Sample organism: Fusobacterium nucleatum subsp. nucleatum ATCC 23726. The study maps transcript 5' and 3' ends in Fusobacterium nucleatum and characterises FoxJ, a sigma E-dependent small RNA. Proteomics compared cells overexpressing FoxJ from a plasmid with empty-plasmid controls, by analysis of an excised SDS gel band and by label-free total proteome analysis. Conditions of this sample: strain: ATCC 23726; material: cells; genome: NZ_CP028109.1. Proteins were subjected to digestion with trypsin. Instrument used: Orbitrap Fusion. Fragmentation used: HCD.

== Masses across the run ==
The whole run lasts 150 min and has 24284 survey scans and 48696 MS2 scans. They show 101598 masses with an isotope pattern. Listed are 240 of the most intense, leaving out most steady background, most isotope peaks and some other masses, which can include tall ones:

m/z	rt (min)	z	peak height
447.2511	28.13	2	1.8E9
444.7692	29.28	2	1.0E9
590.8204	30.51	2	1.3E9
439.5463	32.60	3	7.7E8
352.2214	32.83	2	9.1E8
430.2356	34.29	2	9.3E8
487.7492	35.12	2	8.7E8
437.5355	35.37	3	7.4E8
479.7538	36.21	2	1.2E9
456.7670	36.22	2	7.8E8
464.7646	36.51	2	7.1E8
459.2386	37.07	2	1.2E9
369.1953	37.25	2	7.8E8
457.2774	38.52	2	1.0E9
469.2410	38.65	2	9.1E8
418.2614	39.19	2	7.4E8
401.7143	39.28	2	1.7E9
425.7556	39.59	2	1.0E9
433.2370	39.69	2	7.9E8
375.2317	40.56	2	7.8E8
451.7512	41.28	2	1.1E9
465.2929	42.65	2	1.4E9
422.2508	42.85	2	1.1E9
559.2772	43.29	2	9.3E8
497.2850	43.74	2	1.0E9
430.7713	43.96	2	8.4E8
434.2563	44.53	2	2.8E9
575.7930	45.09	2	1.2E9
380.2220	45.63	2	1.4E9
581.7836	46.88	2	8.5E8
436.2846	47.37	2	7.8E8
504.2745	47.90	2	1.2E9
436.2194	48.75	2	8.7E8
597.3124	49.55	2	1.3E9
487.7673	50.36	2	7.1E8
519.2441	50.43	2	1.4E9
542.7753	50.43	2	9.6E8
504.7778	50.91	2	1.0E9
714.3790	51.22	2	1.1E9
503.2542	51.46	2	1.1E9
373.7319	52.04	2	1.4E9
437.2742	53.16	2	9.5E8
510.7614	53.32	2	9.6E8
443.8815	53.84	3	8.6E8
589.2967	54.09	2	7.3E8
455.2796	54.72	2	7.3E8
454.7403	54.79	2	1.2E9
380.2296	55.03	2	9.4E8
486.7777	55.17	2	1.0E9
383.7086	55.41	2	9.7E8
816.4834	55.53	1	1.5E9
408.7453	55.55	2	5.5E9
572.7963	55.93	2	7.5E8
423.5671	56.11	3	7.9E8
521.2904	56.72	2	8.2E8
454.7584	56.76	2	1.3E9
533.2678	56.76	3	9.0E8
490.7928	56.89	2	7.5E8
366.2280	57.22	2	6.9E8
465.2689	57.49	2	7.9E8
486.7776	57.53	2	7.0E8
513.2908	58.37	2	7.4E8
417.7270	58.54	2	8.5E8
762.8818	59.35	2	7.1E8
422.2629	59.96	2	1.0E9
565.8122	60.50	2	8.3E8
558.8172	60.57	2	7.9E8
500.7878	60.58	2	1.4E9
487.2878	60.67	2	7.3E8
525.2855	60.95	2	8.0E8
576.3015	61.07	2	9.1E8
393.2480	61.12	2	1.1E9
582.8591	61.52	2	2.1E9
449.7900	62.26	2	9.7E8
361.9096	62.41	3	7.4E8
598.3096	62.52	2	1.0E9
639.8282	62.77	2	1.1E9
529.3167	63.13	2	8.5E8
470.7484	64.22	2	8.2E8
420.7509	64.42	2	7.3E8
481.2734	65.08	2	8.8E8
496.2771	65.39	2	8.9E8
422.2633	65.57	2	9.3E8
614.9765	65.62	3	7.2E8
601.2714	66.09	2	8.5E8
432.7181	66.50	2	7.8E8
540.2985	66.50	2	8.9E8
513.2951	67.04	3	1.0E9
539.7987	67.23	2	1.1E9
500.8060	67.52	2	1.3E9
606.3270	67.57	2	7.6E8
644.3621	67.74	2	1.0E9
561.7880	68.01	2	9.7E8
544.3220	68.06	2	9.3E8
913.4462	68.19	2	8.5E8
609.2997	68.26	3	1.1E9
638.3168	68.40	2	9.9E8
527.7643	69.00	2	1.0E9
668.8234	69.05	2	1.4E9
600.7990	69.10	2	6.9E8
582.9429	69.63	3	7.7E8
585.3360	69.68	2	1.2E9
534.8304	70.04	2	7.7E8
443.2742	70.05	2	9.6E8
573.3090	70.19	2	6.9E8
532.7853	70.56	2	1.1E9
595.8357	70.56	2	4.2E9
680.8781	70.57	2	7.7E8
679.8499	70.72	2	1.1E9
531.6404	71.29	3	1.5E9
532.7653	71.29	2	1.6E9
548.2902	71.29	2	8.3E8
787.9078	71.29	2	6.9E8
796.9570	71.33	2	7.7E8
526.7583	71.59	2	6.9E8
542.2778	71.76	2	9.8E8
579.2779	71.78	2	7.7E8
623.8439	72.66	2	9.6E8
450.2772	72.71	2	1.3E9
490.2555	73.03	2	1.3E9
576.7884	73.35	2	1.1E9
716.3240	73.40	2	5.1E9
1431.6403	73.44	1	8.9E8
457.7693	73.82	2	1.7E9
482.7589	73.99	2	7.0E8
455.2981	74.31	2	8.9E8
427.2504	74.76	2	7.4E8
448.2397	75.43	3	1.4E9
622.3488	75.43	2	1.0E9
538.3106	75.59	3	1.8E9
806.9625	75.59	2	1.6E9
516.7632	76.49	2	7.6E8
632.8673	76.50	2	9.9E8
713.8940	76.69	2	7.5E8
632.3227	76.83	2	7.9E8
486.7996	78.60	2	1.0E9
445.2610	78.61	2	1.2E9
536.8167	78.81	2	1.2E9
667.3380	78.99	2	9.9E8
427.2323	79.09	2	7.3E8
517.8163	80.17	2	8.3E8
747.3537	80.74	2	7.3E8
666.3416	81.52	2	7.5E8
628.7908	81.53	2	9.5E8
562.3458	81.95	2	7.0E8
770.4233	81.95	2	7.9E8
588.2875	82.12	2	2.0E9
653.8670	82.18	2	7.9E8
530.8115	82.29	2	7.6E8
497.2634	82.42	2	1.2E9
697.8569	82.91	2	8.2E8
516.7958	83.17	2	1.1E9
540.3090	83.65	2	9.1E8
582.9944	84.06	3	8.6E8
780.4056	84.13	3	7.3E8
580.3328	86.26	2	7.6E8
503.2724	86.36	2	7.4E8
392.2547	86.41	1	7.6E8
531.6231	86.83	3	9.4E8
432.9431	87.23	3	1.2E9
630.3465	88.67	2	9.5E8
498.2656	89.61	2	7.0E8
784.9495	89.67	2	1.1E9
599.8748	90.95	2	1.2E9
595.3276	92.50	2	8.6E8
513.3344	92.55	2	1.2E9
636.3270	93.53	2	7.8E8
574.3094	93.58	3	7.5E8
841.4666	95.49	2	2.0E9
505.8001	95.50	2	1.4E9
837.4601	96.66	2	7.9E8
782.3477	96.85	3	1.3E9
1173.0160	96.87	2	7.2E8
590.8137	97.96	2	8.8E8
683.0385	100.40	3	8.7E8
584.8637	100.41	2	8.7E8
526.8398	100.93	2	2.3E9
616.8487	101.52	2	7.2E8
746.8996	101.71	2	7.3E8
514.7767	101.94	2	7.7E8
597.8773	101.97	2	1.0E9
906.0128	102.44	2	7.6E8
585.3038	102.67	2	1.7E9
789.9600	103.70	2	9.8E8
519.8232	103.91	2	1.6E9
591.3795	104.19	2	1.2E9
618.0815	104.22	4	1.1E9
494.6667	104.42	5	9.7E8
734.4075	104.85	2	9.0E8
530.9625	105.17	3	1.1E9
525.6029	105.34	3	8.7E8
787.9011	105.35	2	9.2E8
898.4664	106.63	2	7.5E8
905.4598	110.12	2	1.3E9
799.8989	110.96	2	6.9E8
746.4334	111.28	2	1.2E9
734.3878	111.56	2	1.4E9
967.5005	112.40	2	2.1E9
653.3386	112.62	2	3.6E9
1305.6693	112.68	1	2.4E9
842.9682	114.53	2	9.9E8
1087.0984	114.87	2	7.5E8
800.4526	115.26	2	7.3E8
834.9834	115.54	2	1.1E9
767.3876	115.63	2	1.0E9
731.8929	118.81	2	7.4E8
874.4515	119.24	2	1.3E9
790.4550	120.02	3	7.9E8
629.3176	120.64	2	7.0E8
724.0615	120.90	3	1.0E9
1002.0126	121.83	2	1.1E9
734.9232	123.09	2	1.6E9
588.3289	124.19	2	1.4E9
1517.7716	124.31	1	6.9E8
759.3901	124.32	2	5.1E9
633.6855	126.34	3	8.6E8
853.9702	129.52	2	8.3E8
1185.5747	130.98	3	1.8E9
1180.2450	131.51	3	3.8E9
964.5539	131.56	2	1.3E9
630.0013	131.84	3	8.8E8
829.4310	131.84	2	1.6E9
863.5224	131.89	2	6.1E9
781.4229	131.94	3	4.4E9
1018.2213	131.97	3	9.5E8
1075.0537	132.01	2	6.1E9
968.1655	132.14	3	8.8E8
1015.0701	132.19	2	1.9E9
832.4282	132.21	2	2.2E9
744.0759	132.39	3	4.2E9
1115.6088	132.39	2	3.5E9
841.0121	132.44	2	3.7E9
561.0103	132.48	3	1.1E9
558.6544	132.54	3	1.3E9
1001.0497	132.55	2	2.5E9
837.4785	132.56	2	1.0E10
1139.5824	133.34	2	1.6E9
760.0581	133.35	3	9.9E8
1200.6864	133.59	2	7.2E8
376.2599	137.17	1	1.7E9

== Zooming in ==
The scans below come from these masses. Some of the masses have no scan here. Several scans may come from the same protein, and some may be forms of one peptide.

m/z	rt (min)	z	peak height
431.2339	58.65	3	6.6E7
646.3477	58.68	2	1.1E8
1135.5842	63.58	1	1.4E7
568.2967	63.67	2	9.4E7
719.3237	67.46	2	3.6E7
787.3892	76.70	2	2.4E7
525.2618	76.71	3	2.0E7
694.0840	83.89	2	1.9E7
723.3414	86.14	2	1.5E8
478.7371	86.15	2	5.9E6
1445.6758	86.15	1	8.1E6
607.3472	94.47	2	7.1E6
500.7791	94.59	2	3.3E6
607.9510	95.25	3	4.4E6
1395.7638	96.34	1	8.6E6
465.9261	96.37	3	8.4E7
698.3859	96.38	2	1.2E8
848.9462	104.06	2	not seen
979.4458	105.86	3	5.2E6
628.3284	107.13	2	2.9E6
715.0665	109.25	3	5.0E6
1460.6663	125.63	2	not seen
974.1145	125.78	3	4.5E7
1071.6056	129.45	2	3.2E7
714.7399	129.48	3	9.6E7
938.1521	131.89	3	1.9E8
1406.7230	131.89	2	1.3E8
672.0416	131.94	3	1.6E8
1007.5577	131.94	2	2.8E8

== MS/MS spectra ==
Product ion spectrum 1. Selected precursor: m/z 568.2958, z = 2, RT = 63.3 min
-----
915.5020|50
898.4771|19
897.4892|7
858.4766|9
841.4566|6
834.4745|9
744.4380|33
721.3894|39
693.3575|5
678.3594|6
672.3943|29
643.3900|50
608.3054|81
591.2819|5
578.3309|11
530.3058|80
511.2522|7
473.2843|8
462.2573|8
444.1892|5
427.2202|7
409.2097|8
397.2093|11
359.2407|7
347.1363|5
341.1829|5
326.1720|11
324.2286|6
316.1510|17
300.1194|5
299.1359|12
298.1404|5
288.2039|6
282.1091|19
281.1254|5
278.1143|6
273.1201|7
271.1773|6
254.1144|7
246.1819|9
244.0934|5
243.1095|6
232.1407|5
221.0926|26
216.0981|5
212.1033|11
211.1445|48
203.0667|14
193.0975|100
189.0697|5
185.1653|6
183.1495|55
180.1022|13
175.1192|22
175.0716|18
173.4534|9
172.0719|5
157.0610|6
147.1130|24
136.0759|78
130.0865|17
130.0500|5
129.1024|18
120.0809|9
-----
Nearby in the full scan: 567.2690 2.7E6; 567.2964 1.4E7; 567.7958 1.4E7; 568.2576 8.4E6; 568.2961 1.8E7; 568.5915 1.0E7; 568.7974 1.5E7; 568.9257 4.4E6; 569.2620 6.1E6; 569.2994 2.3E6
Ion assignments:
y1 +R	175.12
y2 +L	288.20
y3 +A	359.24
y4 +N	473.28
y5 +G	530.31
y6 +L	643.39
y7 +T	744.44
y8 +N	858.48
y9 +G	915.50
b2 +GY	221.09
b3 +G	278.11
y2-17	271.18
y8-17	841.46
y9-18	897.49
y9-17	898.48
a2	193.10
GN internal	172.07
NT internal	216.10
GNA internal	243.11
GNT internal	273.12
Imm-Y	136.08
What it could be: {"GYGNTLGNALR": "99%"}
From: DNA-directed RNA polymerase subunit alpha (rpoA, Q8RE44)
Probable co-eluting peptide: DSPIIPNSYK (2+), giving y1 147.11, b2 203.07, b3 300.12, y3 397.21, y4 511.25, y5 608.31, y6 721.39, y7 834.47

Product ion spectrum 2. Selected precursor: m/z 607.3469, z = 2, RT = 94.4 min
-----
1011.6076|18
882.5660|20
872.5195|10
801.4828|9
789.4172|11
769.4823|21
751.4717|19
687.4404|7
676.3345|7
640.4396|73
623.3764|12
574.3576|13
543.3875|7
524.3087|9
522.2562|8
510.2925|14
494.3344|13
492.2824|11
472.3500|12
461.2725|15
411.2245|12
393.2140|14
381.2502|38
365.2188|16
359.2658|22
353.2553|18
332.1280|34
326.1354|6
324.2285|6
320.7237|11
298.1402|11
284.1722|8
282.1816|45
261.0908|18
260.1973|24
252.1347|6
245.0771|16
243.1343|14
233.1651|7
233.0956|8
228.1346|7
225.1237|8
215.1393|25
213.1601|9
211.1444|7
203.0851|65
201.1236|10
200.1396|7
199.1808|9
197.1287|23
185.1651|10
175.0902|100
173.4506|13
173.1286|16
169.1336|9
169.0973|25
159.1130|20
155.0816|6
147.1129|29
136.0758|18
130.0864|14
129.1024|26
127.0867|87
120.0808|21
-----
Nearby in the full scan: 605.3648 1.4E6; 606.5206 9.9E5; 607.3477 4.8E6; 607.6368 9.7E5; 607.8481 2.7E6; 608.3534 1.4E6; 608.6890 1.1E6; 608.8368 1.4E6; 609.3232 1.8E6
Ion assignments:
y1 +K	147.11
y2 +L	260.20
y3 +V	359.27
y4 +L	472.35
y5 +A	543.39
y6 +P	640.44
y6^2	320.72
y7 +E	769.48
y8 +I	882.57
y9 +E	1011.61
b2 +AM	203.09
b3 +E	332.13
y1-18	129.10
y1-17	130.09
y7-18	751.47
a2	175.09
PAL internal	282.18
EPA internal	298.14
PALV internal	381.25
IEPA internal	411.22
PALVL internal	494.33
What it could be: {"AMEIEPALVLK": "99%"}
From: Efflux ABC transporter, permease protein (HMPREF0397_0848, D5RCB3)

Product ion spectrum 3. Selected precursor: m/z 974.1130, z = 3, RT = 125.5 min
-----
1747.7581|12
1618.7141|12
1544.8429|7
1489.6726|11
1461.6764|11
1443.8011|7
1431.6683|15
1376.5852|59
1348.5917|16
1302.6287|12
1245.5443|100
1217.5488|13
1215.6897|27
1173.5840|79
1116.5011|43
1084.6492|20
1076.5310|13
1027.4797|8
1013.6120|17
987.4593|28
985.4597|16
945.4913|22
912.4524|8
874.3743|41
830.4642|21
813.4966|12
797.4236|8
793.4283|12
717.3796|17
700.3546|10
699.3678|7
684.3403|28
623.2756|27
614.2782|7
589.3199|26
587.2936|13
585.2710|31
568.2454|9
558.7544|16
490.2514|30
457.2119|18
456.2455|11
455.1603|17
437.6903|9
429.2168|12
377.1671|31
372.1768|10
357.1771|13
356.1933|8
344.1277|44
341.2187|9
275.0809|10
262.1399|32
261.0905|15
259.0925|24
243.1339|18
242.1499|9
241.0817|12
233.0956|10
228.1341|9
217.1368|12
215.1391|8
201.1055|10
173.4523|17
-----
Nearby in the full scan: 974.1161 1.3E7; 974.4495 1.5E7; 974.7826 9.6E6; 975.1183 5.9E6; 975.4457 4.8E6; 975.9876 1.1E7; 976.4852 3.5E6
Ion assignments:
y2 +DK	262.14
y3 +D	377.17
y4 +I	490.25
y5 +V	589.32
y6 +Q	717.38
y7 +I	830.46
y8 +D	945.49
y9 +M	1076.53
y10 +P	1173.58
y10^2	587.29
y11 +E	1302.63
y12 +E	1431.67
b2 +ME	261.09
b7	874.37
b7^2	437.69
b8 +I	987.46
b9 +E	1116.50
b9^2	558.75
b10 +E	1245.54
b10^2	623.28
b11 +M	1376.59
b12 +I	1489.67
b13 +E	1618.71
b14 +E	1747.76
y6-18	699.37
y6-17	700.35
a2	233.10
a10	1217.55
a11	1348.59
a12	1461.68
IE-28 internal	215.14
NL internal	228.13
EE-18 internal	241.08
IQ internal	242.15
IE internal	243.13
EE internal	259.09
IQV internal	341.22
PMD internal	344.13
ENL internal	357.18
IEE internal	372.18
DIQV internal	456.25
PMDI internal	457.21
PMDIQ internal	585.27
PMDIQV internal	684.34
What it could be: {"MENLRDDIEEMIEEPMDIQVIDDK": "99%"}
From: DNA-directed RNA polymerase subunit alpha (rpoA, Q8RE44)

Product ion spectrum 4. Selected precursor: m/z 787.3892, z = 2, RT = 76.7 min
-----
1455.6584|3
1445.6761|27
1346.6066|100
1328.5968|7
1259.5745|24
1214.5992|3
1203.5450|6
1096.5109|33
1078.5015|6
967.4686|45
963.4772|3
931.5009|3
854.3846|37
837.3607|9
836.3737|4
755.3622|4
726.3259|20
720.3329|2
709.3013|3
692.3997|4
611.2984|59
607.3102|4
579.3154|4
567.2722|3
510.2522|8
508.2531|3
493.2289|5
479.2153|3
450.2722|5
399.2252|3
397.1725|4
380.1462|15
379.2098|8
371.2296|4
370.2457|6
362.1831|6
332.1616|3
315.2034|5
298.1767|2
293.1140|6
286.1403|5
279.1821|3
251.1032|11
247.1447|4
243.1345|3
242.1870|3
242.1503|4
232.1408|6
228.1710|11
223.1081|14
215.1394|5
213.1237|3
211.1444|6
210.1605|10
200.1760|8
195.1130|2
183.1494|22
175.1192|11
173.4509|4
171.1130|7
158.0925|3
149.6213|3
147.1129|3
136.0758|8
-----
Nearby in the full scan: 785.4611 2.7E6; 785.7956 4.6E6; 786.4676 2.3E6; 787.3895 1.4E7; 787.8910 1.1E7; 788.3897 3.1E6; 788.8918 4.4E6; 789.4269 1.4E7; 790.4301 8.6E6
Ion assignments:
y1 +R	175.12
y2 +G	232.14
y3 +F	379.21
y4 +M	510.25
y5 +T	611.30
y6 +D	726.33
y7 +Q	854.38
y8 +I	967.47
y9 +E	1096.51
y10 +Y	1259.57
y11 +S	1346.61
y12 +V	1445.68
b2 +KV	228.17
b3 +S	315.20
b5 +YE	607.31
b8 +IQD	963.48
y1-17	158.09
y3-17	362.18
y4-17	493.23
y6-17	709.30
y7-18	836.37
y7-17	837.36
y9-18	1078.50
y11-18	1328.60
b2-18	210.16
b2-17	211.14
b3-17	298.18
a2	200.18
a5	579.32
EI-28 internal	215.14
SY-28 internal	223.11
IQ internal	242.15
EI internal	243.13
SY internal	251.10
YE internal	293.11
SYE internal	380.15
VSYE internal	479.22
Imm-Y	136.08
What it could be: {"KVSYEIQDTMFGR": "99%"}
From: DNA-directed RNA polymerase subunit alpha (rpoA, Q8RE44)
Probable co-eluting peptide: LKQPEWAPDFGER (2+), giving b2 242.19, b3 370.25, y4 508.25, y6 720.33, y10 1203.55

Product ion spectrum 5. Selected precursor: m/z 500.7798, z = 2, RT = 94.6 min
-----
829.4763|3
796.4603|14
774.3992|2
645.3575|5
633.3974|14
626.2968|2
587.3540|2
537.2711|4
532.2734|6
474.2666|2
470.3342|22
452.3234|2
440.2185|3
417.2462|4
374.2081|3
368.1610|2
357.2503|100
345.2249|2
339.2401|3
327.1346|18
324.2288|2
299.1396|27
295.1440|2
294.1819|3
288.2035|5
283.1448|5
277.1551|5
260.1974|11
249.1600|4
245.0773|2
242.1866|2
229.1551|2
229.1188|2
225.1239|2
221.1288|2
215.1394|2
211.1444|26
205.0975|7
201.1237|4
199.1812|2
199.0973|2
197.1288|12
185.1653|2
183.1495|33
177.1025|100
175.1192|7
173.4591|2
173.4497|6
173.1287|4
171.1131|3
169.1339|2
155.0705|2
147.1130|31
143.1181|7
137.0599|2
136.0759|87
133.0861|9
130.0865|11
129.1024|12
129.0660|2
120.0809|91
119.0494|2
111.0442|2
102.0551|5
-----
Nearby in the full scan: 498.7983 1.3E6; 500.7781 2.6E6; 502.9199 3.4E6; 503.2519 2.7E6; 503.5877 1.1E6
Ion assignments:
y1 +K	147.11
y2 +I	260.20
y3 +P	357.25
y4 +L	470.33
y5 +Y	633.40
y6 +Y	796.46
b2 +GF	205.10
b3 +Y	368.16
y1-18	129.10
y1-17	130.09
y2-18	242.19
y3-18	339.24
y4-18	452.32
b5-18	626.30
a2	177.10
LP-28 internal	183.15
LP internal	211.14
YL-28 internal	249.16
YL internal	277.16
YY-28 internal	299.14
LPI internal	324.23
YY internal	327.13
YLP internal	374.21
YYL internal	440.22
YYLP internal	537.27
Imm-F	120.08
Imm-Y	136.08
What it could be: {"GFYYLPIK": "99%"}
From: AbiEi antitoxin C-terminal domain-containing protein (HMPREF0397_2123, D5RFY8)

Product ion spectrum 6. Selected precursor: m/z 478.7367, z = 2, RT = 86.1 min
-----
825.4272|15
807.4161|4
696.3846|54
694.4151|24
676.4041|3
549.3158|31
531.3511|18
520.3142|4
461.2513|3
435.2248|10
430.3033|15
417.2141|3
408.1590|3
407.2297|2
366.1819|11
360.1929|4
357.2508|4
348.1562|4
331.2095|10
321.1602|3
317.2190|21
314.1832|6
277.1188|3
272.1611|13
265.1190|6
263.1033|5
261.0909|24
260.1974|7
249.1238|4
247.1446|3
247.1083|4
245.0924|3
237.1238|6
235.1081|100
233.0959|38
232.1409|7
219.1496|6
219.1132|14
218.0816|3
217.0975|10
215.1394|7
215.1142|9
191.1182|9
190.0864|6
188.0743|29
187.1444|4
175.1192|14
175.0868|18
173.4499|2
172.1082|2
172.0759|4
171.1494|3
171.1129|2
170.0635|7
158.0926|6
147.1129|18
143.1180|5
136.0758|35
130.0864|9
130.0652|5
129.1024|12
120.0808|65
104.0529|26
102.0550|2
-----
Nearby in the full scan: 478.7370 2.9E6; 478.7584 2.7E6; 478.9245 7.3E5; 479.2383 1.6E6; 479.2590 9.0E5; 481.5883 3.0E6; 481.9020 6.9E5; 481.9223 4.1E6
Ion assignments:
y1 +R	175.12
y2 +G	232.14
y3 +V	331.21
y5 +AF	549.32
y6 +F	696.38
y7 +E	825.43
b2 +ME	261.09
b3 +F	408.16
y1-17	158.09
y2-17	215.11
y3-17	314.18
y4-17	461.25
y7-18	807.42
a2	233.10
EFA internal	348.16
FAF internal	366.18
Imm-E	102.06
Imm-M	104.05
Imm-F	120.08
What it could be: {"MEFAFVGR": "99%"}
From: Probable GTP-binding protein EngB (engB, Q8RHK1)

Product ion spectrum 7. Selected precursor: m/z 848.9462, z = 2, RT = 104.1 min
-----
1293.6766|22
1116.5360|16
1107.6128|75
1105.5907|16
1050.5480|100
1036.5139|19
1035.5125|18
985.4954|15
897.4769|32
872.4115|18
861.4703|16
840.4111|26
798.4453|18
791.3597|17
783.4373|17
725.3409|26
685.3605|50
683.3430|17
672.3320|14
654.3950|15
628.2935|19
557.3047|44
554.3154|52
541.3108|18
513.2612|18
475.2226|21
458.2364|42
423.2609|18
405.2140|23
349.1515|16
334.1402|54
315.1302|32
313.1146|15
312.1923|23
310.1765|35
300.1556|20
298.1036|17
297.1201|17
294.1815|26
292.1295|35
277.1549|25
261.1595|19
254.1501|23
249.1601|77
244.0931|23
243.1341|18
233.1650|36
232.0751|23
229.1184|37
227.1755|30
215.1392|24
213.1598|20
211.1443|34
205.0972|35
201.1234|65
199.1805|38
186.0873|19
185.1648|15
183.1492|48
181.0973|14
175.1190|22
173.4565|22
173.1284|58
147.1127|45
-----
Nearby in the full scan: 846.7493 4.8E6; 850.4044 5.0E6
Ion assignments:
y1 +K	147.11
y3 +YI	423.26
y7	840.41
y9 +PI	1050.55
b2 +SI	201.12
b4 +FG	405.21
a2	173.13
What it could be: {"SIFGEIPISSNEYIK": "90%"}
From: AbiEi antitoxin C-terminal domain-containing protein (HMPREF0397_2123, D5RFY8)

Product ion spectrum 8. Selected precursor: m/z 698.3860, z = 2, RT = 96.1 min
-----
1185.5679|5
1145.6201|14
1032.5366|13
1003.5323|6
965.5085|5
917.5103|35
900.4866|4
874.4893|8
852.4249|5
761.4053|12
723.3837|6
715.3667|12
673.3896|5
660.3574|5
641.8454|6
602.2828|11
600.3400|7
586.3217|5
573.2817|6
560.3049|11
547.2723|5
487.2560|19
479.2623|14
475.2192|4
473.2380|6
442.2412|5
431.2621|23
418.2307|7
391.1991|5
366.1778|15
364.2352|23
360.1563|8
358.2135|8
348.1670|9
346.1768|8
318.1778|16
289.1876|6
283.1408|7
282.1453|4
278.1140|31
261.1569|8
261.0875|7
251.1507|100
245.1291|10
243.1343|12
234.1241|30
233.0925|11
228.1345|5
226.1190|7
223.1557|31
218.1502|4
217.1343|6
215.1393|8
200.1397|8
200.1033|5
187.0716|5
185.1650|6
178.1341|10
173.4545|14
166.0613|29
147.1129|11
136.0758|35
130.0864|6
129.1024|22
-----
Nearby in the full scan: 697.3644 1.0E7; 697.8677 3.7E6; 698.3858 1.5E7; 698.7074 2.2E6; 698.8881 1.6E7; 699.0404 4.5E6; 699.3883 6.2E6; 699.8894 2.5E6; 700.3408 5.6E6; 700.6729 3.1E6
Ion assignments:
y1 +K	147.11
y2 +N	261.16
y3 +G	318.18
y4 +I	431.26
y5 +E	560.30
y6 +L	673.39
y8 +PF	917.51
y9 +D	1032.54
y10 +L	1145.62
y11^2 +H	641.85
b2 +LH	251.15
b3 +L	364.24
b4 +D	479.26
b6 +PF	723.38
b8 +LE	965.51
y1-18	129.10
y1-17	130.09
y8-17	900.49
a2	223.16
LE-28 internal	215.14
PF-28 internal	217.13
LE internal	243.13
PF internal	245.13
PFL internal	358.21
DPF internal	360.16
HLD internal	366.18
LDPF internal	473.24
PFLE internal	487.26
PFLEI internal	600.34
What it could be: {"LHLDPFLEIGNK": "99%"}
From: DNA-directed RNA polymerase subunit alpha (rpoA, Q8RE44)

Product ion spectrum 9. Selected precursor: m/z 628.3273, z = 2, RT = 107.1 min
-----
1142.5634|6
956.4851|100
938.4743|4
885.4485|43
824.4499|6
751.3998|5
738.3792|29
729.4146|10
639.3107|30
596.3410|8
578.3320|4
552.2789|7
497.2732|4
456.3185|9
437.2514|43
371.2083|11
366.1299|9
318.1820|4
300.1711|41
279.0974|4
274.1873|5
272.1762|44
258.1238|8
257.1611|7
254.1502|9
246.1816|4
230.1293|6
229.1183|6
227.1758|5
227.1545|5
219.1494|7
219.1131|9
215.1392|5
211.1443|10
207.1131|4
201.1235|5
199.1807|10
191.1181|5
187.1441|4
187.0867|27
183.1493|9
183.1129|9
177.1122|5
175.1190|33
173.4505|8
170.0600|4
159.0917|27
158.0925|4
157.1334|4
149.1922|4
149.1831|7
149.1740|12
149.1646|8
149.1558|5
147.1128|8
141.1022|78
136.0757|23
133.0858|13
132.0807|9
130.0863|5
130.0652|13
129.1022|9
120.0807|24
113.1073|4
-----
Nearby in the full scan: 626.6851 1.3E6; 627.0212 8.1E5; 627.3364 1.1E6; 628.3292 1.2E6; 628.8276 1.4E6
Ion assignments:
y1 +R	175.12
y2 +V	274.19
y3 +Y	437.25
y4 +D	552.28
y5 +S	639.31
y6 +V	738.38
y7 +F	885.45
y8 +A	956.49
y9 +W	1142.56
b2 +LW	300.17
b3 +A	371.21
y1-17	158.09
y2-17	257.16
y8-18	938.47
a2	272.18
AF-28 internal	191.12
AF internal	219.11
WA-28 internal	230.13
WA internal	258.12
DY internal	279.10
AFV internal	318.18
SDY internal	366.13
Imm-F	120.08
Imm-Y	136.08
Imm-W	159.09
What it could be: {"LWAFVSDYVR": "99%"}
From: Glycosyltransferase (HMPREF0397_0555, D5RBH0)

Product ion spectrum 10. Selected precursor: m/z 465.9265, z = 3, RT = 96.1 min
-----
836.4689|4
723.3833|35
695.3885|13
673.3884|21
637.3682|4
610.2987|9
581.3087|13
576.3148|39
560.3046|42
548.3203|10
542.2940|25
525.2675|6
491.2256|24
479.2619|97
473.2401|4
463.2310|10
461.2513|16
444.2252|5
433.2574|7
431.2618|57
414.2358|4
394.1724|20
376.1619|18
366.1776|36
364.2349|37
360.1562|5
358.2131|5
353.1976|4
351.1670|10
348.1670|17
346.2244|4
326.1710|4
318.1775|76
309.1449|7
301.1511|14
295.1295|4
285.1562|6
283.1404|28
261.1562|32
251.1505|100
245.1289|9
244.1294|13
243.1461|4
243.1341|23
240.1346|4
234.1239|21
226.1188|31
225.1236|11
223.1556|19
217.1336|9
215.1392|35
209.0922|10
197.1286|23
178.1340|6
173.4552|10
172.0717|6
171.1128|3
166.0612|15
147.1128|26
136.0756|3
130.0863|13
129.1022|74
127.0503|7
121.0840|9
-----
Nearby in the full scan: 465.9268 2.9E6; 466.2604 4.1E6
The same neutral mass as scan 8, in a different charge state and at about the same time. Recurring here: that scan's b4, b6, y1, y2, y3, y4, y5 and y6.
Ion assignments:
y1 +K	147.11
y2 +N	261.16
y3 +G	318.18
y4 +I	431.26
y5 +E	560.30
y6 +L	673.39
b2 +LH	251.15
b3 +L	364.23
b4 +D	479.26
b4^2	240.13
b5 +P	576.31
b6 +F	723.38
b7 +L	836.47
y1-18	129.10
y1-17	130.09
y2-18	243.15
y2-17	244.13
y3-17	301.15
y4-17	414.24
y5-18	542.29
b3-18	346.22
b4-18	461.25
a2	223.16
a5	548.32
a6	695.39
IG internal	171.11
GN internal	172.07
LE-28 internal	215.14
PF-28 internal	217.13
LE-18 internal	225.12
LE internal	243.13
PF internal	245.13
IGN internal	285.16
LDP internal	326.17
PFL internal	358.21
DPF internal	360.16
HLD internal	366.18
HLDP internal	463.23
LDPF internal	473.24
What it could be: {"LHLDPFLEIGNK": "99%"}
From: DNA-directed RNA polymerase subunit alpha (rpoA, Q8RE44)

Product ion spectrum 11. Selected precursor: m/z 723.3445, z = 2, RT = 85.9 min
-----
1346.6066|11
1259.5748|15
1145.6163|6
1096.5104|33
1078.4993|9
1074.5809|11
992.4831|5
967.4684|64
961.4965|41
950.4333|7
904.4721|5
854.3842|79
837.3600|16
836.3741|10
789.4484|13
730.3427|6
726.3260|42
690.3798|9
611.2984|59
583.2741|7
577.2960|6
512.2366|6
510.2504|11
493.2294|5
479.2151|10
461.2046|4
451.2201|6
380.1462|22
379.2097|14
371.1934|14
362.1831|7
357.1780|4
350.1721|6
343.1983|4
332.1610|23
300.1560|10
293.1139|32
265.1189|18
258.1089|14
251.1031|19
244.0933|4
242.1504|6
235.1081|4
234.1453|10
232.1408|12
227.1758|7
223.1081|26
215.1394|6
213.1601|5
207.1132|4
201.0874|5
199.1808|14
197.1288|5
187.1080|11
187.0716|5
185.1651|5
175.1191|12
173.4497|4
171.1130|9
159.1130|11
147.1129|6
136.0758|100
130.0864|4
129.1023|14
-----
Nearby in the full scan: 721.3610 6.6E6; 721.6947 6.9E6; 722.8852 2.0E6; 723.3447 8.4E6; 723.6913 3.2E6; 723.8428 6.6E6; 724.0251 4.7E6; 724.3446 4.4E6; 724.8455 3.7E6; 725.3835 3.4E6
Compared with scan 4, this peptide measures about 128.09 Da lighter. Recurring here: scan 4's y4, y5, y6, y7, y8, y9, y10 and y11. Shifted by that mass: scan 4's b3 to 187.11 (b2 here), b5 to 479.22 (b4 here).
Ion assignments:
y1 +R	175.12
y2 +G	232.14
y3 +F	379.21
y4 +M	510.25
y5 +T	611.30
y6 +D	726.33
y7 +Q	854.38
y8 +I	967.47
y9 +E	1096.51
y10 +Y	1259.57
y11 +S	1346.61
b2 +VS	187.11
b3 +Y	350.17
b4 +E	479.22
y3-17	362.18
y7-18	836.37
y7-17	837.36
y8-17	950.43
y9-18	1078.50
b3-18	332.16
b4-18	461.20
a2	159.11
a4	451.22
SY-28 internal	223.11
IQ internal	242.15
QD internal	244.09
SY internal	251.10
YE-28 internal	265.12
YE internal	293.11
IQD internal	357.18
EIQ internal	371.19
SYE internal	380.15
SYEI internal	493.23
Imm-Y	136.08
What it could be: {"VSYEIQDTMFGR": "90%"}
From: DNA-directed RNA polymerase subunit alpha (rpoA, Q8RE44)

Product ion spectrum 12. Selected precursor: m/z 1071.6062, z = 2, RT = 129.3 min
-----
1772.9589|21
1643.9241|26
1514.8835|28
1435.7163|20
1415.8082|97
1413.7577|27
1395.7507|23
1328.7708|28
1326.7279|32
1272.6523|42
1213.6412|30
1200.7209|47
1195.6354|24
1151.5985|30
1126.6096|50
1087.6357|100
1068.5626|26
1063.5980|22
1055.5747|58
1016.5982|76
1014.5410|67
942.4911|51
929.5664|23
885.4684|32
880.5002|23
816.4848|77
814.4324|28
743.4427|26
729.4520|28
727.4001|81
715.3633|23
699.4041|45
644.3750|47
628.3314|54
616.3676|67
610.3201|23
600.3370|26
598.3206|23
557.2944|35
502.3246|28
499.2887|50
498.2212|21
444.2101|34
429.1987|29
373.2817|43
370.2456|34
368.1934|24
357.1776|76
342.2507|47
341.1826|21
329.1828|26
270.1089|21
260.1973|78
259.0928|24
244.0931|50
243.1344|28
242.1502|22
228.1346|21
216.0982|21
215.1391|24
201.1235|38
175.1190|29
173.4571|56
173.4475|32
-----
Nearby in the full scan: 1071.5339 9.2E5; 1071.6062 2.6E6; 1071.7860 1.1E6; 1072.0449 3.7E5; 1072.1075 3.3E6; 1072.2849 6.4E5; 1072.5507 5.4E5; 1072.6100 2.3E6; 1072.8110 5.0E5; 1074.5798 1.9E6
Ion assignments:
y2 +LK	260.20
y3 +L	373.28
y4 +E	502.32
y5 +N	616.37
y6 +L	729.45
y7 +S	816.48
y8 +L	929.57
y9 +S	1016.60
y10 +A	1087.64
y11 +L	1200.72
y12 +Q	1328.77
y13 +S	1415.81
y14 +V	1514.88
y15 +E	1643.92
y16 +E	1772.96
b4	370.25
b5 +E	499.29
b6 +E	628.33
b7 +V	727.40
b8 +S	814.43
b9 +Q	942.49
b10 +L	1055.57
b11 +A	1126.61
b12 +S	1213.64
b13 +L	1326.73
b14 +S	1413.76
b17^2 +LNE	885.47
y13-18^2	699.40
b6-18	610.32
b12-18	1195.64
b12-18^2	598.32
b14-18	1395.75
a4	342.25
a6	600.34
SL internal	201.12
IE-28 internal	215.14
SQ internal	216.10
LN internal	228.13
QL internal	242.15
IE internal	243.13
NE internal	244.09
EE internal	259.09
SQL internal	329.18
LNE internal	357.18
GIEE internal	429.20
EVSQ internal	444.21
What it could be: {"KAGIEEVSQLASLSLNELLK": "99%"}
From: DNA-directed RNA polymerase subunit alpha (rpoA, Q8RE44)

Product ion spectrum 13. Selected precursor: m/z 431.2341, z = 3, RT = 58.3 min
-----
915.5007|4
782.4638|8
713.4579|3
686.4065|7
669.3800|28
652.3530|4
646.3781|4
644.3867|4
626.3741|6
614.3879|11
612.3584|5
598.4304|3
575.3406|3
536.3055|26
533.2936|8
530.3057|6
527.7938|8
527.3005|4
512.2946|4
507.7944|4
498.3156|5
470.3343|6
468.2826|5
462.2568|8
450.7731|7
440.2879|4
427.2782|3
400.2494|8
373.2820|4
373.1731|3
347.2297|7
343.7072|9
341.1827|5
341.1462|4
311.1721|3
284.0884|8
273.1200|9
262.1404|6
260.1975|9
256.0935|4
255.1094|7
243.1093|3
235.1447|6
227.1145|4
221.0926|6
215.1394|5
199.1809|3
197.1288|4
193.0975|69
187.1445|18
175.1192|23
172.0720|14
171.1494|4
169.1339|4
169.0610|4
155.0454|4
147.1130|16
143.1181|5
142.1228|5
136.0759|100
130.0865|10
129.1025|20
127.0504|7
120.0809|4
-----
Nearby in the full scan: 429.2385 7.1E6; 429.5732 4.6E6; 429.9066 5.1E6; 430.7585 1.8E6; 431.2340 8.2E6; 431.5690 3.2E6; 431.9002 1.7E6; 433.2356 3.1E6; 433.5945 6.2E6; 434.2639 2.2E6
Compared with scan 1, this peptide measures about 156.10 Da heavier. Recurring here: scan 1's b2 and y1. Moved by the same mass: that scan's y5 to 686.41 (y6 here).
Ion assignments:
y1 +R	175.12
y6	686.41
y6^2	343.71
y7^2 +L	400.25
y8^2 +T	450.77
y9^2 +N	507.79
y10^2 +G	536.31
b2 +GY	221.09
y3-17	427.28
y4-17	498.32
y5-17	612.36
y6-17	669.38
y7-17	782.46
y10-18^2	527.30
y10-17^2	527.79
a2	193.10
GN internal	172.07
TL-28 internal	187.14
TL-18 internal	197.13
TL internal	215.14
GNA internal	243.11
GNT-18 internal	255.11
GNT internal	273.12
Imm-Y	136.08
What it could be: {"GYGNTLGNALRR": "99%"}
From: DNA-directed RNA polymerase subunit alpha (rpoA, Q8RE44)

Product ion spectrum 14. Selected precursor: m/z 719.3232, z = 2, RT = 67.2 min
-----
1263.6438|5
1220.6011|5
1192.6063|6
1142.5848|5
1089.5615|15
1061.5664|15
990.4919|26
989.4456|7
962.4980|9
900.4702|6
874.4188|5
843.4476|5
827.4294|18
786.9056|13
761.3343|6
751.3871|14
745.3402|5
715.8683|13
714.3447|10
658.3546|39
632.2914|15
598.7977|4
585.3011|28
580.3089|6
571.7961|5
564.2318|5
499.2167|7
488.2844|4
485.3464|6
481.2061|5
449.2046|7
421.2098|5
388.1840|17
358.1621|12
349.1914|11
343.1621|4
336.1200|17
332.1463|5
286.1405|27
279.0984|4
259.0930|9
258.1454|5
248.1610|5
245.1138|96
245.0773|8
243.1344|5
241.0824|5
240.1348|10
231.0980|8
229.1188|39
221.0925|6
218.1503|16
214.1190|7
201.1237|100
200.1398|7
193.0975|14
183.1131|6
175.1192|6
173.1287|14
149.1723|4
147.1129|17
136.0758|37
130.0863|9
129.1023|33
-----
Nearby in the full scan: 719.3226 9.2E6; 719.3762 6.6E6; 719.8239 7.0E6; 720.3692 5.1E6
Ion assignments:
y2 +PE	245.11
y3 +S	332.15
y6 +KN(deam)G	632.29
y7 +E	761.33
y8 +L	874.42
y9 +D	989.45
b2 +DL	229.12
b3 +G	286.14
b4 +Y	449.20
b5 +D	564.23
a2	201.12
a3	258.15
a4	421.21
GY-28 internal	193.10
GY internal	221.09
LE internal	243.13
YD internal	279.10
GYD internal	336.12
DLE internal	358.16
KN(deam)GS internal	388.18
Imm-Y	136.08
What it could be: {"DLGYDLEKN(deam)GSPE": "95%"}
From: DNA-directed RNA polymerase subunit alpha (rpoA, Q8RE44)

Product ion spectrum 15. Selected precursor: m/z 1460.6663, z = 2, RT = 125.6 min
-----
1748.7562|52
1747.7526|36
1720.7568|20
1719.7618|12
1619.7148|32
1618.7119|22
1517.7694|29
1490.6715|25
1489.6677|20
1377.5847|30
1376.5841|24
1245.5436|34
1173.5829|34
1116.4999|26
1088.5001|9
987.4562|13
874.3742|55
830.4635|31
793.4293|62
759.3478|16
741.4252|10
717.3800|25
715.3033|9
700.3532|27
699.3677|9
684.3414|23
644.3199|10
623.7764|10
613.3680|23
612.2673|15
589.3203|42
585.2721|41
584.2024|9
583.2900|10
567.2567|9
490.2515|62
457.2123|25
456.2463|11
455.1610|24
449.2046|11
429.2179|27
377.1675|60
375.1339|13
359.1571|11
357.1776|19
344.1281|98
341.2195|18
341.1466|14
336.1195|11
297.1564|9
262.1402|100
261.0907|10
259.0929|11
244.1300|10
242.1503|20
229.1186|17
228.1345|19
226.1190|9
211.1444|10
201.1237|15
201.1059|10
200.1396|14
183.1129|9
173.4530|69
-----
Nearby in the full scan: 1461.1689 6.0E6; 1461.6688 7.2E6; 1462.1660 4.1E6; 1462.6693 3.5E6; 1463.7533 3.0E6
Same neutral mass as scan 3, in a different charge state and at about the same time. Shared peaks include scan 3's b14, y2, y3, y4, y5, y6, y7 and y10.
Ion assignments:
y2 +DK	262.14
y3 +D	377.17
y4 +I	490.25
y5 +V	589.32
y6 +Q	717.38
y7 +I	830.46
y10 +PMD	1173.58
b2 +ME	261.09
b3 +N	375.13
b5 +LR	644.32
b6 +D	759.35
b7 +D	874.37
b8 +I	987.46
b9 +E	1116.50
b10 +E	1245.54
b11 +M	1376.58
b12 +I	1489.67
b13 +E	1618.71
b14 +E	1747.75
y2-18	244.13
y3-18	359.16
y6-18	699.37
y6-17	700.35
a9	1088.50
a14	1719.76
NL-28 internal	200.14
DI-28 internal	201.12
NL internal	228.13
DI internal	229.12
IQ internal	242.15
EE internal	259.09
IQV internal	341.22
PMD internal	344.13
ENL internal	357.18
DIQV internal	456.25
PMDI internal	457.21
PMDIQ internal	585.27
PMDIQV internal	684.34
b11 M+1	1377.58
b12 M+1	1490.67
b13 M+1	1619.71
a14 M+1	1720.76
b14 M+1	1748.76
What it could be: {"MENLRDDIEEMIEEPMDIQVIDDK": "99%"}
From: DNA-directed RNA polymerase subunit alpha (rpoA, Q8RE44)

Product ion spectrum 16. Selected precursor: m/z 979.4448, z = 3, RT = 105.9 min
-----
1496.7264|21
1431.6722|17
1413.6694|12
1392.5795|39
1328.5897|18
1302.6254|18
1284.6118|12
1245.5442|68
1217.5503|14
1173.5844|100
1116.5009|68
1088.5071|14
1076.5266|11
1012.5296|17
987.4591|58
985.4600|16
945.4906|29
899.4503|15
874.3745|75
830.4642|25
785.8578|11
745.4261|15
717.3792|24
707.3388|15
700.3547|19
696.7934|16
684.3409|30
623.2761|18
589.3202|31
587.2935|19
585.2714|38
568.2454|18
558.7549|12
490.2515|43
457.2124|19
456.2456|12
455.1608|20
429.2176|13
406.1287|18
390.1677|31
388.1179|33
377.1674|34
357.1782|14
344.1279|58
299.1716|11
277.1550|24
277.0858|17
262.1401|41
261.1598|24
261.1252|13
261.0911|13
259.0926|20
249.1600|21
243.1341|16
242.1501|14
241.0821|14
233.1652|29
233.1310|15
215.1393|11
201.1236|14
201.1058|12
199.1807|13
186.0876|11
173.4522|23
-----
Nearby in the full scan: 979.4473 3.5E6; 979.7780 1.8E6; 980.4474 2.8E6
Relative to scan 15, this peptide measures about 15.99 Da heavier. Shared peaks include scan 15's b10, y2, y3, y4, y5, y6, y7 and y10. Shifted by that mass: scan 15's b11 to 1392.58.
Ion assignments:
y2 +DK	262.14
y3 +D	377.17
y4 +I	490.25
y5 +V	589.32
y6 +Q	717.38
y7 +I	830.46
y8 +D	945.49
y9 +M	1076.53
y10 +P	1173.58
y10^2	587.29
y11 +E	1302.63
y12 +E	1431.67
b2 +ME	261.09
b7	874.37
b8 +I	987.46
b9 +E	1116.50
b9^2	558.75
b10 +E	1245.54
b10^2	623.28
b11 +M(ox)	1392.58
b11^2	696.79
y6-17	700.35
y11-18	1284.61
y12-18	1413.67
y12-18^2	707.34
b11-64	1328.59
a9	1088.51
a10	1217.55
IE-28 internal	215.14
M(ox)I-28 internal	233.13
EE-18 internal	241.08
IQ internal	242.15
IE internal	243.13
EE internal	259.09
M(ox)I internal	261.13
EM(ox) internal	277.09
PMD internal	344.13
ENL internal	357.18
EEM(ox)-18 internal	388.12
EM(ox)I internal	390.17
EEM(ox) internal	406.13
DIQV internal	456.25
PMDI internal	457.21
PMDIQ internal	585.27
PMDIQV internal	684.34
What it could be: {"MENLRDDIEEM(ox)IEEPMDIQVIDDK": "99%"}
From: DNA-directed RNA polymerase subunit alpha (rpoA, Q8RE44)

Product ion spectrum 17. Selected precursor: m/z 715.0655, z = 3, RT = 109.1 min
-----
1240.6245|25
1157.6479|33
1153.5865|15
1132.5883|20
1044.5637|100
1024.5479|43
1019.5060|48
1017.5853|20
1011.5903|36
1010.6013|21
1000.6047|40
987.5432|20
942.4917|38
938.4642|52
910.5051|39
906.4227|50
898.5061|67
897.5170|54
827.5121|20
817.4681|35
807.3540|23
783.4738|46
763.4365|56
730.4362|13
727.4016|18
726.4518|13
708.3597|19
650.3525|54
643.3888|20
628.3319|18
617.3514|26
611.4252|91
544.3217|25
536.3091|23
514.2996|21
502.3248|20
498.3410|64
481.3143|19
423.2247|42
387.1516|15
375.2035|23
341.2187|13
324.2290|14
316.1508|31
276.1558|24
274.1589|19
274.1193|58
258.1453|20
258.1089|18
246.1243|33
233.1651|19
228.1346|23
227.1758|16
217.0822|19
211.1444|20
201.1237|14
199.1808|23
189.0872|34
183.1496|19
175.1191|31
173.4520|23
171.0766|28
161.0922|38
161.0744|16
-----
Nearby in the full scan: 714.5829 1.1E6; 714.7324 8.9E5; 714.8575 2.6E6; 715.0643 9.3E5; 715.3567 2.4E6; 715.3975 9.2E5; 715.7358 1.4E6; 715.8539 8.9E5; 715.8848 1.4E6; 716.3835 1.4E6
Relative to scan 12, this peptide measures about 0.98 Da heavier. The peaks in common include scan 12's b6, b7, b9 and y4. Shifted by that mass: that scan's y5 to 617.35, y6 to 730.44, y7 to 817.47, y9 to 1017.59.
Ion assignments:
y4	502.32
y5 +N(deam)	617.35
y6 +L	730.44
y7 +S	817.47
y9 +SL	1017.59
b6	628.33
b7 +V	727.40
b9 +SQ	942.49
What it could be: {"KAGIEEVSQLASLSLN(deam)ELLK": "85%"}
From: DNA-directed RNA polymerase subunit alpha (rpoA, Q8RE44)
Probable co-eluting peptide: IKDYDGDVLIINGDIPLIR (3+), giving y1 175.12, y4 498.34, y5 611.43, y6 726.45, y7 783.47, b7 807.35, y8 897.52, b8 906.42, y9 1010.60, b9 1019.51, b10 1132.59

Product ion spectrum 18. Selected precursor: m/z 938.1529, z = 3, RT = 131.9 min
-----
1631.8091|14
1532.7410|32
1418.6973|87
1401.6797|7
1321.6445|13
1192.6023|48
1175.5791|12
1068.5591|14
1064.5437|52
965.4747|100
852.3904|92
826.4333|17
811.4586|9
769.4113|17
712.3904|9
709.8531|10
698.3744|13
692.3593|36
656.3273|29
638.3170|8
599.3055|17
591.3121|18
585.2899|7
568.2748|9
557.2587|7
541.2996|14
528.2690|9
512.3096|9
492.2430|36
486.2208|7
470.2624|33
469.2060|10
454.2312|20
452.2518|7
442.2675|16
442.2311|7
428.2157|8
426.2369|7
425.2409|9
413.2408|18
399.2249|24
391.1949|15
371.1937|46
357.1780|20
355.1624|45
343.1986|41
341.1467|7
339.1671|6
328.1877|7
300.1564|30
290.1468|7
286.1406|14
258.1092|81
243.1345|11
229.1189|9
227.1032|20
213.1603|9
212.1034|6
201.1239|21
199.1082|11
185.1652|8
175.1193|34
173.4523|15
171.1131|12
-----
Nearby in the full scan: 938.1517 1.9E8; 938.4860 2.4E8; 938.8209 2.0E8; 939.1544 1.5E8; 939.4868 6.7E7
Ion assignments:
y1 +R	175.12
y2 +D	290.15
y3 +T	391.19
y4 +T	492.24
y5 +V	591.31
y6 +T	692.36
y7 +C(cam)	852.39
y8 +I	965.47
y9 +V	1064.54
y10 +Q	1192.60
y11 +E	1321.64
y12 +P	1418.70
y12^2	709.85
y13 +N	1532.74
y14 +V	1631.81
b3 +AAD	258.11
b4 +I	371.19
b5 +V	470.26
b6 +A	541.30
b7 +D	656.33
b8 +I	769.41
b9 +G	826.43
b11 +LE	1068.56
y10-17	1175.58
y12-17	1401.68
b5-18	452.25
b7-18	638.32
a4	343.20
a5	442.27
VA internal	171.11
IV-28 internal	185.17
PE-28 internal	199.11
TV internal	201.12
NP internal	212.10
IV internal	213.16
PE internal	227.10
DI internal	229.12
LE internal	243.13
VAD internal	286.14
ADI internal	300.16
DIV internal	328.19
EQV-18 internal	339.17
NPE internal	341.15
PEQ internal	355.16
EQV internal	357.18
ADIV internal	399.22
IGLE internal	413.24
PEQV internal	454.23
NPEQ internal	469.21
What it could be: {"AADIVADIGLEIVNPEQVIC(cam)TVTTDR": "99%"}
From: DNA-directed RNA polymerase subunit alpha (rpoA, Q8RE44)

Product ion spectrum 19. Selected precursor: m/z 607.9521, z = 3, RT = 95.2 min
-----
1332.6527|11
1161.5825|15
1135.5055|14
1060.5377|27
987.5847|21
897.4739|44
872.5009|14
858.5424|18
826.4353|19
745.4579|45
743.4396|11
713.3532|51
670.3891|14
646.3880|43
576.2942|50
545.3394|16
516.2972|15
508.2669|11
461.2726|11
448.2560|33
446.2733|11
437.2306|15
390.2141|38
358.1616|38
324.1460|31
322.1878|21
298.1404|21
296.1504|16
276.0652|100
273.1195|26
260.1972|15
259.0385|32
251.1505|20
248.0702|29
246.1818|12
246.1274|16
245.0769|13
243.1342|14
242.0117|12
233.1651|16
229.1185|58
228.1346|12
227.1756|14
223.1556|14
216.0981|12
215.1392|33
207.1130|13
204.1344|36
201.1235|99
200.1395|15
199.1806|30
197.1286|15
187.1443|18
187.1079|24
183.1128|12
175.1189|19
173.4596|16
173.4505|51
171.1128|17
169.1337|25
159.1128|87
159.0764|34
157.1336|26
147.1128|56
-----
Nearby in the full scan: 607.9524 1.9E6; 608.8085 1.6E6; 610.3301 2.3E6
Ion assignments:
y1 +K	147.11
y2 +G	204.13
y3 +W	390.21
y4 +W	576.29
y5 +H	713.35
y6 +I	826.44
y7 +A	897.47
y8 +Y	1060.54
y9 +T	1161.58
y11 +GN	1332.65
b2 +DC(cam)	276.07
y2-17	187.11
a2	248.07
TGN internal	273.12
AIH internal	322.19
IHW internal	437.23
AIHW internal	508.27
What it could be: {"DC(cam)ITGNTYAIHWWGK": "99%"}
From: Glycosyltransferase (HMPREF0397_0555, D5RBH0)

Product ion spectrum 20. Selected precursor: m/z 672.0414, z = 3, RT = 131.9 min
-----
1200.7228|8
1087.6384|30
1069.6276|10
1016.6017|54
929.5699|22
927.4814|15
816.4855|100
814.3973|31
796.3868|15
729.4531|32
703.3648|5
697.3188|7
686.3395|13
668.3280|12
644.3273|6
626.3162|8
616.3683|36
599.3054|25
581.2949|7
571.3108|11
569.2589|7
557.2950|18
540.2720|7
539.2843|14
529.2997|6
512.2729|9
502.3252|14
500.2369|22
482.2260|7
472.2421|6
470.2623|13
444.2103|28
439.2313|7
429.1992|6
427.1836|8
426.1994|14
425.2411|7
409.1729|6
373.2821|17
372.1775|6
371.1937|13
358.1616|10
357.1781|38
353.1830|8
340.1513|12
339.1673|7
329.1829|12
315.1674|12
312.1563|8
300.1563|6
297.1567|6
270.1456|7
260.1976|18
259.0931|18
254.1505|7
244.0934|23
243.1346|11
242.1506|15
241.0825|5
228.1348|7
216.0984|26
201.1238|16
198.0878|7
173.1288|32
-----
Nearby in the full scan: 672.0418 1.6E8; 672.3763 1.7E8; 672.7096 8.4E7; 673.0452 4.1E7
Compared with scan 12, this peptide measures about 128.10 Da lighter. Shared peaks include that scan's y4, y5, y6, y7, y8, y9, y10 and y11. Moved by the same mass: that scan's b4 to 242.15 (b3 here), b5 to 371.19 (b4 here), b6 to 500.24 (b5 here), b7 to 599.31 (b6 here), b8 to 686.34 (b7 here).
Ion assignments:
y2 +LK	260.20
y3 +L	373.28
y4 +E	502.33
y5 +N	616.37
y6 +L	729.45
y7 +S	816.49
y8 +L	929.57
y9 +S	1016.60
y10 +A	1087.64
y11 +L	1200.72
b3 +AGI	242.15
b4 +E	371.19
b5 +E	500.24
b6 +V	599.31
b7 +S	686.34
b8 +Q	814.40
b9 +L	927.48
y10-18	1069.63
b4-18	353.18
b5-18	482.23
b6-18	581.29
b7-18	668.33
b8-18	796.39
a5	472.24
a6	571.31
SL-28 internal	173.13
SQ-18 internal	198.09
SL internal	201.12
SQ internal	216.10
LN internal	228.13
EE-18 internal	241.08
IE internal	243.13
NE internal	244.09
EE internal	259.09
VSQ-18 internal	297.16
GIE internal	300.16
VSQ internal	315.17
SQL internal	329.18
LNE-18 internal	339.17
EEV-18 internal	340.15
LNE internal	357.18
EEV internal	358.16
IEE internal	372.18
GIEE internal	429.20
EVSQ internal	444.21
LNEL internal	470.26
What it could be: {"AGIEEVSQLASLSLNELLK": "99%"}
From: DNA-directed RNA polymerase subunit alpha (rpoA, Q8RE44)

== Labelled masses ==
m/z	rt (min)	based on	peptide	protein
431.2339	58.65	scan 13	GYGNTLGNALRR	rpoA
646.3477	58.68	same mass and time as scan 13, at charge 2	GYGNTLGNALRR	rpoA
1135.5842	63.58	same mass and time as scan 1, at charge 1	GYGNTLGNALR	rpoA
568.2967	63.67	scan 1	GYGNTLGNALR	rpoA
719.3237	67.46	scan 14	DLGYDLEKN(deam)GSPE	rpoA
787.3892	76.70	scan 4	KVSYEIQDTMFGR	rpoA
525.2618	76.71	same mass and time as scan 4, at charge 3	KVSYEIQDTMFGR	rpoA
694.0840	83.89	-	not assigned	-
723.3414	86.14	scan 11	VSYEIQDTMFGR	rpoA
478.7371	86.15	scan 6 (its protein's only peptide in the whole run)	MEFAFVGR	engB (rests on one peptide)
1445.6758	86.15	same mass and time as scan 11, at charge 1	VSYEIQDTMFGR	rpoA
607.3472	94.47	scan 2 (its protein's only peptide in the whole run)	AMEIEPALVLK	Efflux ABC transporter, permease protein (D5RCB3) (rests on one peptide)
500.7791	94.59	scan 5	GFYYLPIK	AbiEi antitoxin C-terminal domain-containing protein (D5RFY8)
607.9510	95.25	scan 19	DC(cam)ITGNTYAIHWWGK	Glycosyltransferase (D5RBH0)
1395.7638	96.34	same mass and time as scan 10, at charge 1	LHLDPFLEIGNK	rpoA
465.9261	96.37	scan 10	LHLDPFLEIGNK	rpoA
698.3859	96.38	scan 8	LHLDPFLEIGNK	rpoA
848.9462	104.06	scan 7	SIFGEIPISSNEYIK	AbiEi antitoxin C-terminal domain-containing protein (D5RFY8)
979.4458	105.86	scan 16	MENLRDDIEEM(ox)IEEPMDIQVIDDK	rpoA
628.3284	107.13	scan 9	LWAFVSDYVR	Glycosyltransferase (D5RBH0)
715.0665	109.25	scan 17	KAGIEEVSQLASLSLN(deam)ELLK	rpoA
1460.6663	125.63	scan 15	MENLRDDIEEMIEEPMDIQVIDDK	rpoA
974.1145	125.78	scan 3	MENLRDDIEEMIEEPMDIQVIDDK	rpoA
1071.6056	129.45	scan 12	KAGIEEVSQLASLSLNELLK	rpoA
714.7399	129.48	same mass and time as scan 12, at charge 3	KAGIEEVSQLASLSLNELLK	rpoA
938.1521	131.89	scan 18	AADIVADIGLEIVNPEQVIC(cam)TVTTDR	rpoA
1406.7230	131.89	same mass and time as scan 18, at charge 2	AADIVADIGLEIVNPEQVIC(cam)TVTTDR	rpoA
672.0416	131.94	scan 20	AGIEEVSQLASLSLNELLK	rpoA
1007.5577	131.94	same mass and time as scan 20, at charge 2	AGIEEVSQLASLSLNELLK	rpoA

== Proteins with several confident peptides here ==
- Scans 1, 3, 4, 8, 10, 11, 12, 13, 14, 15, 16, 17, 18 and 20: 10 peptides of DNA-directed RNA polymerase subunit alpha (rpoA, Q8RE44). These scans cover residues 33-44, 111-136, 177-189, 221-256, 277-296 and 314-326 of its 326 residues.
- Scans 5 and 7: 2 peptides of AbiEi antitoxin C-terminal domain-containing protein (HMPREF0397_2123, D5RFY8). These scans cover residues 54-76 of its 239 residues.
- Scans 9 and 19: 2 peptides of Glycosyltransferase (HMPREF0397_0555, D5RBH0). These scans cover residues 63-72 and 186-200 of its 243 residues.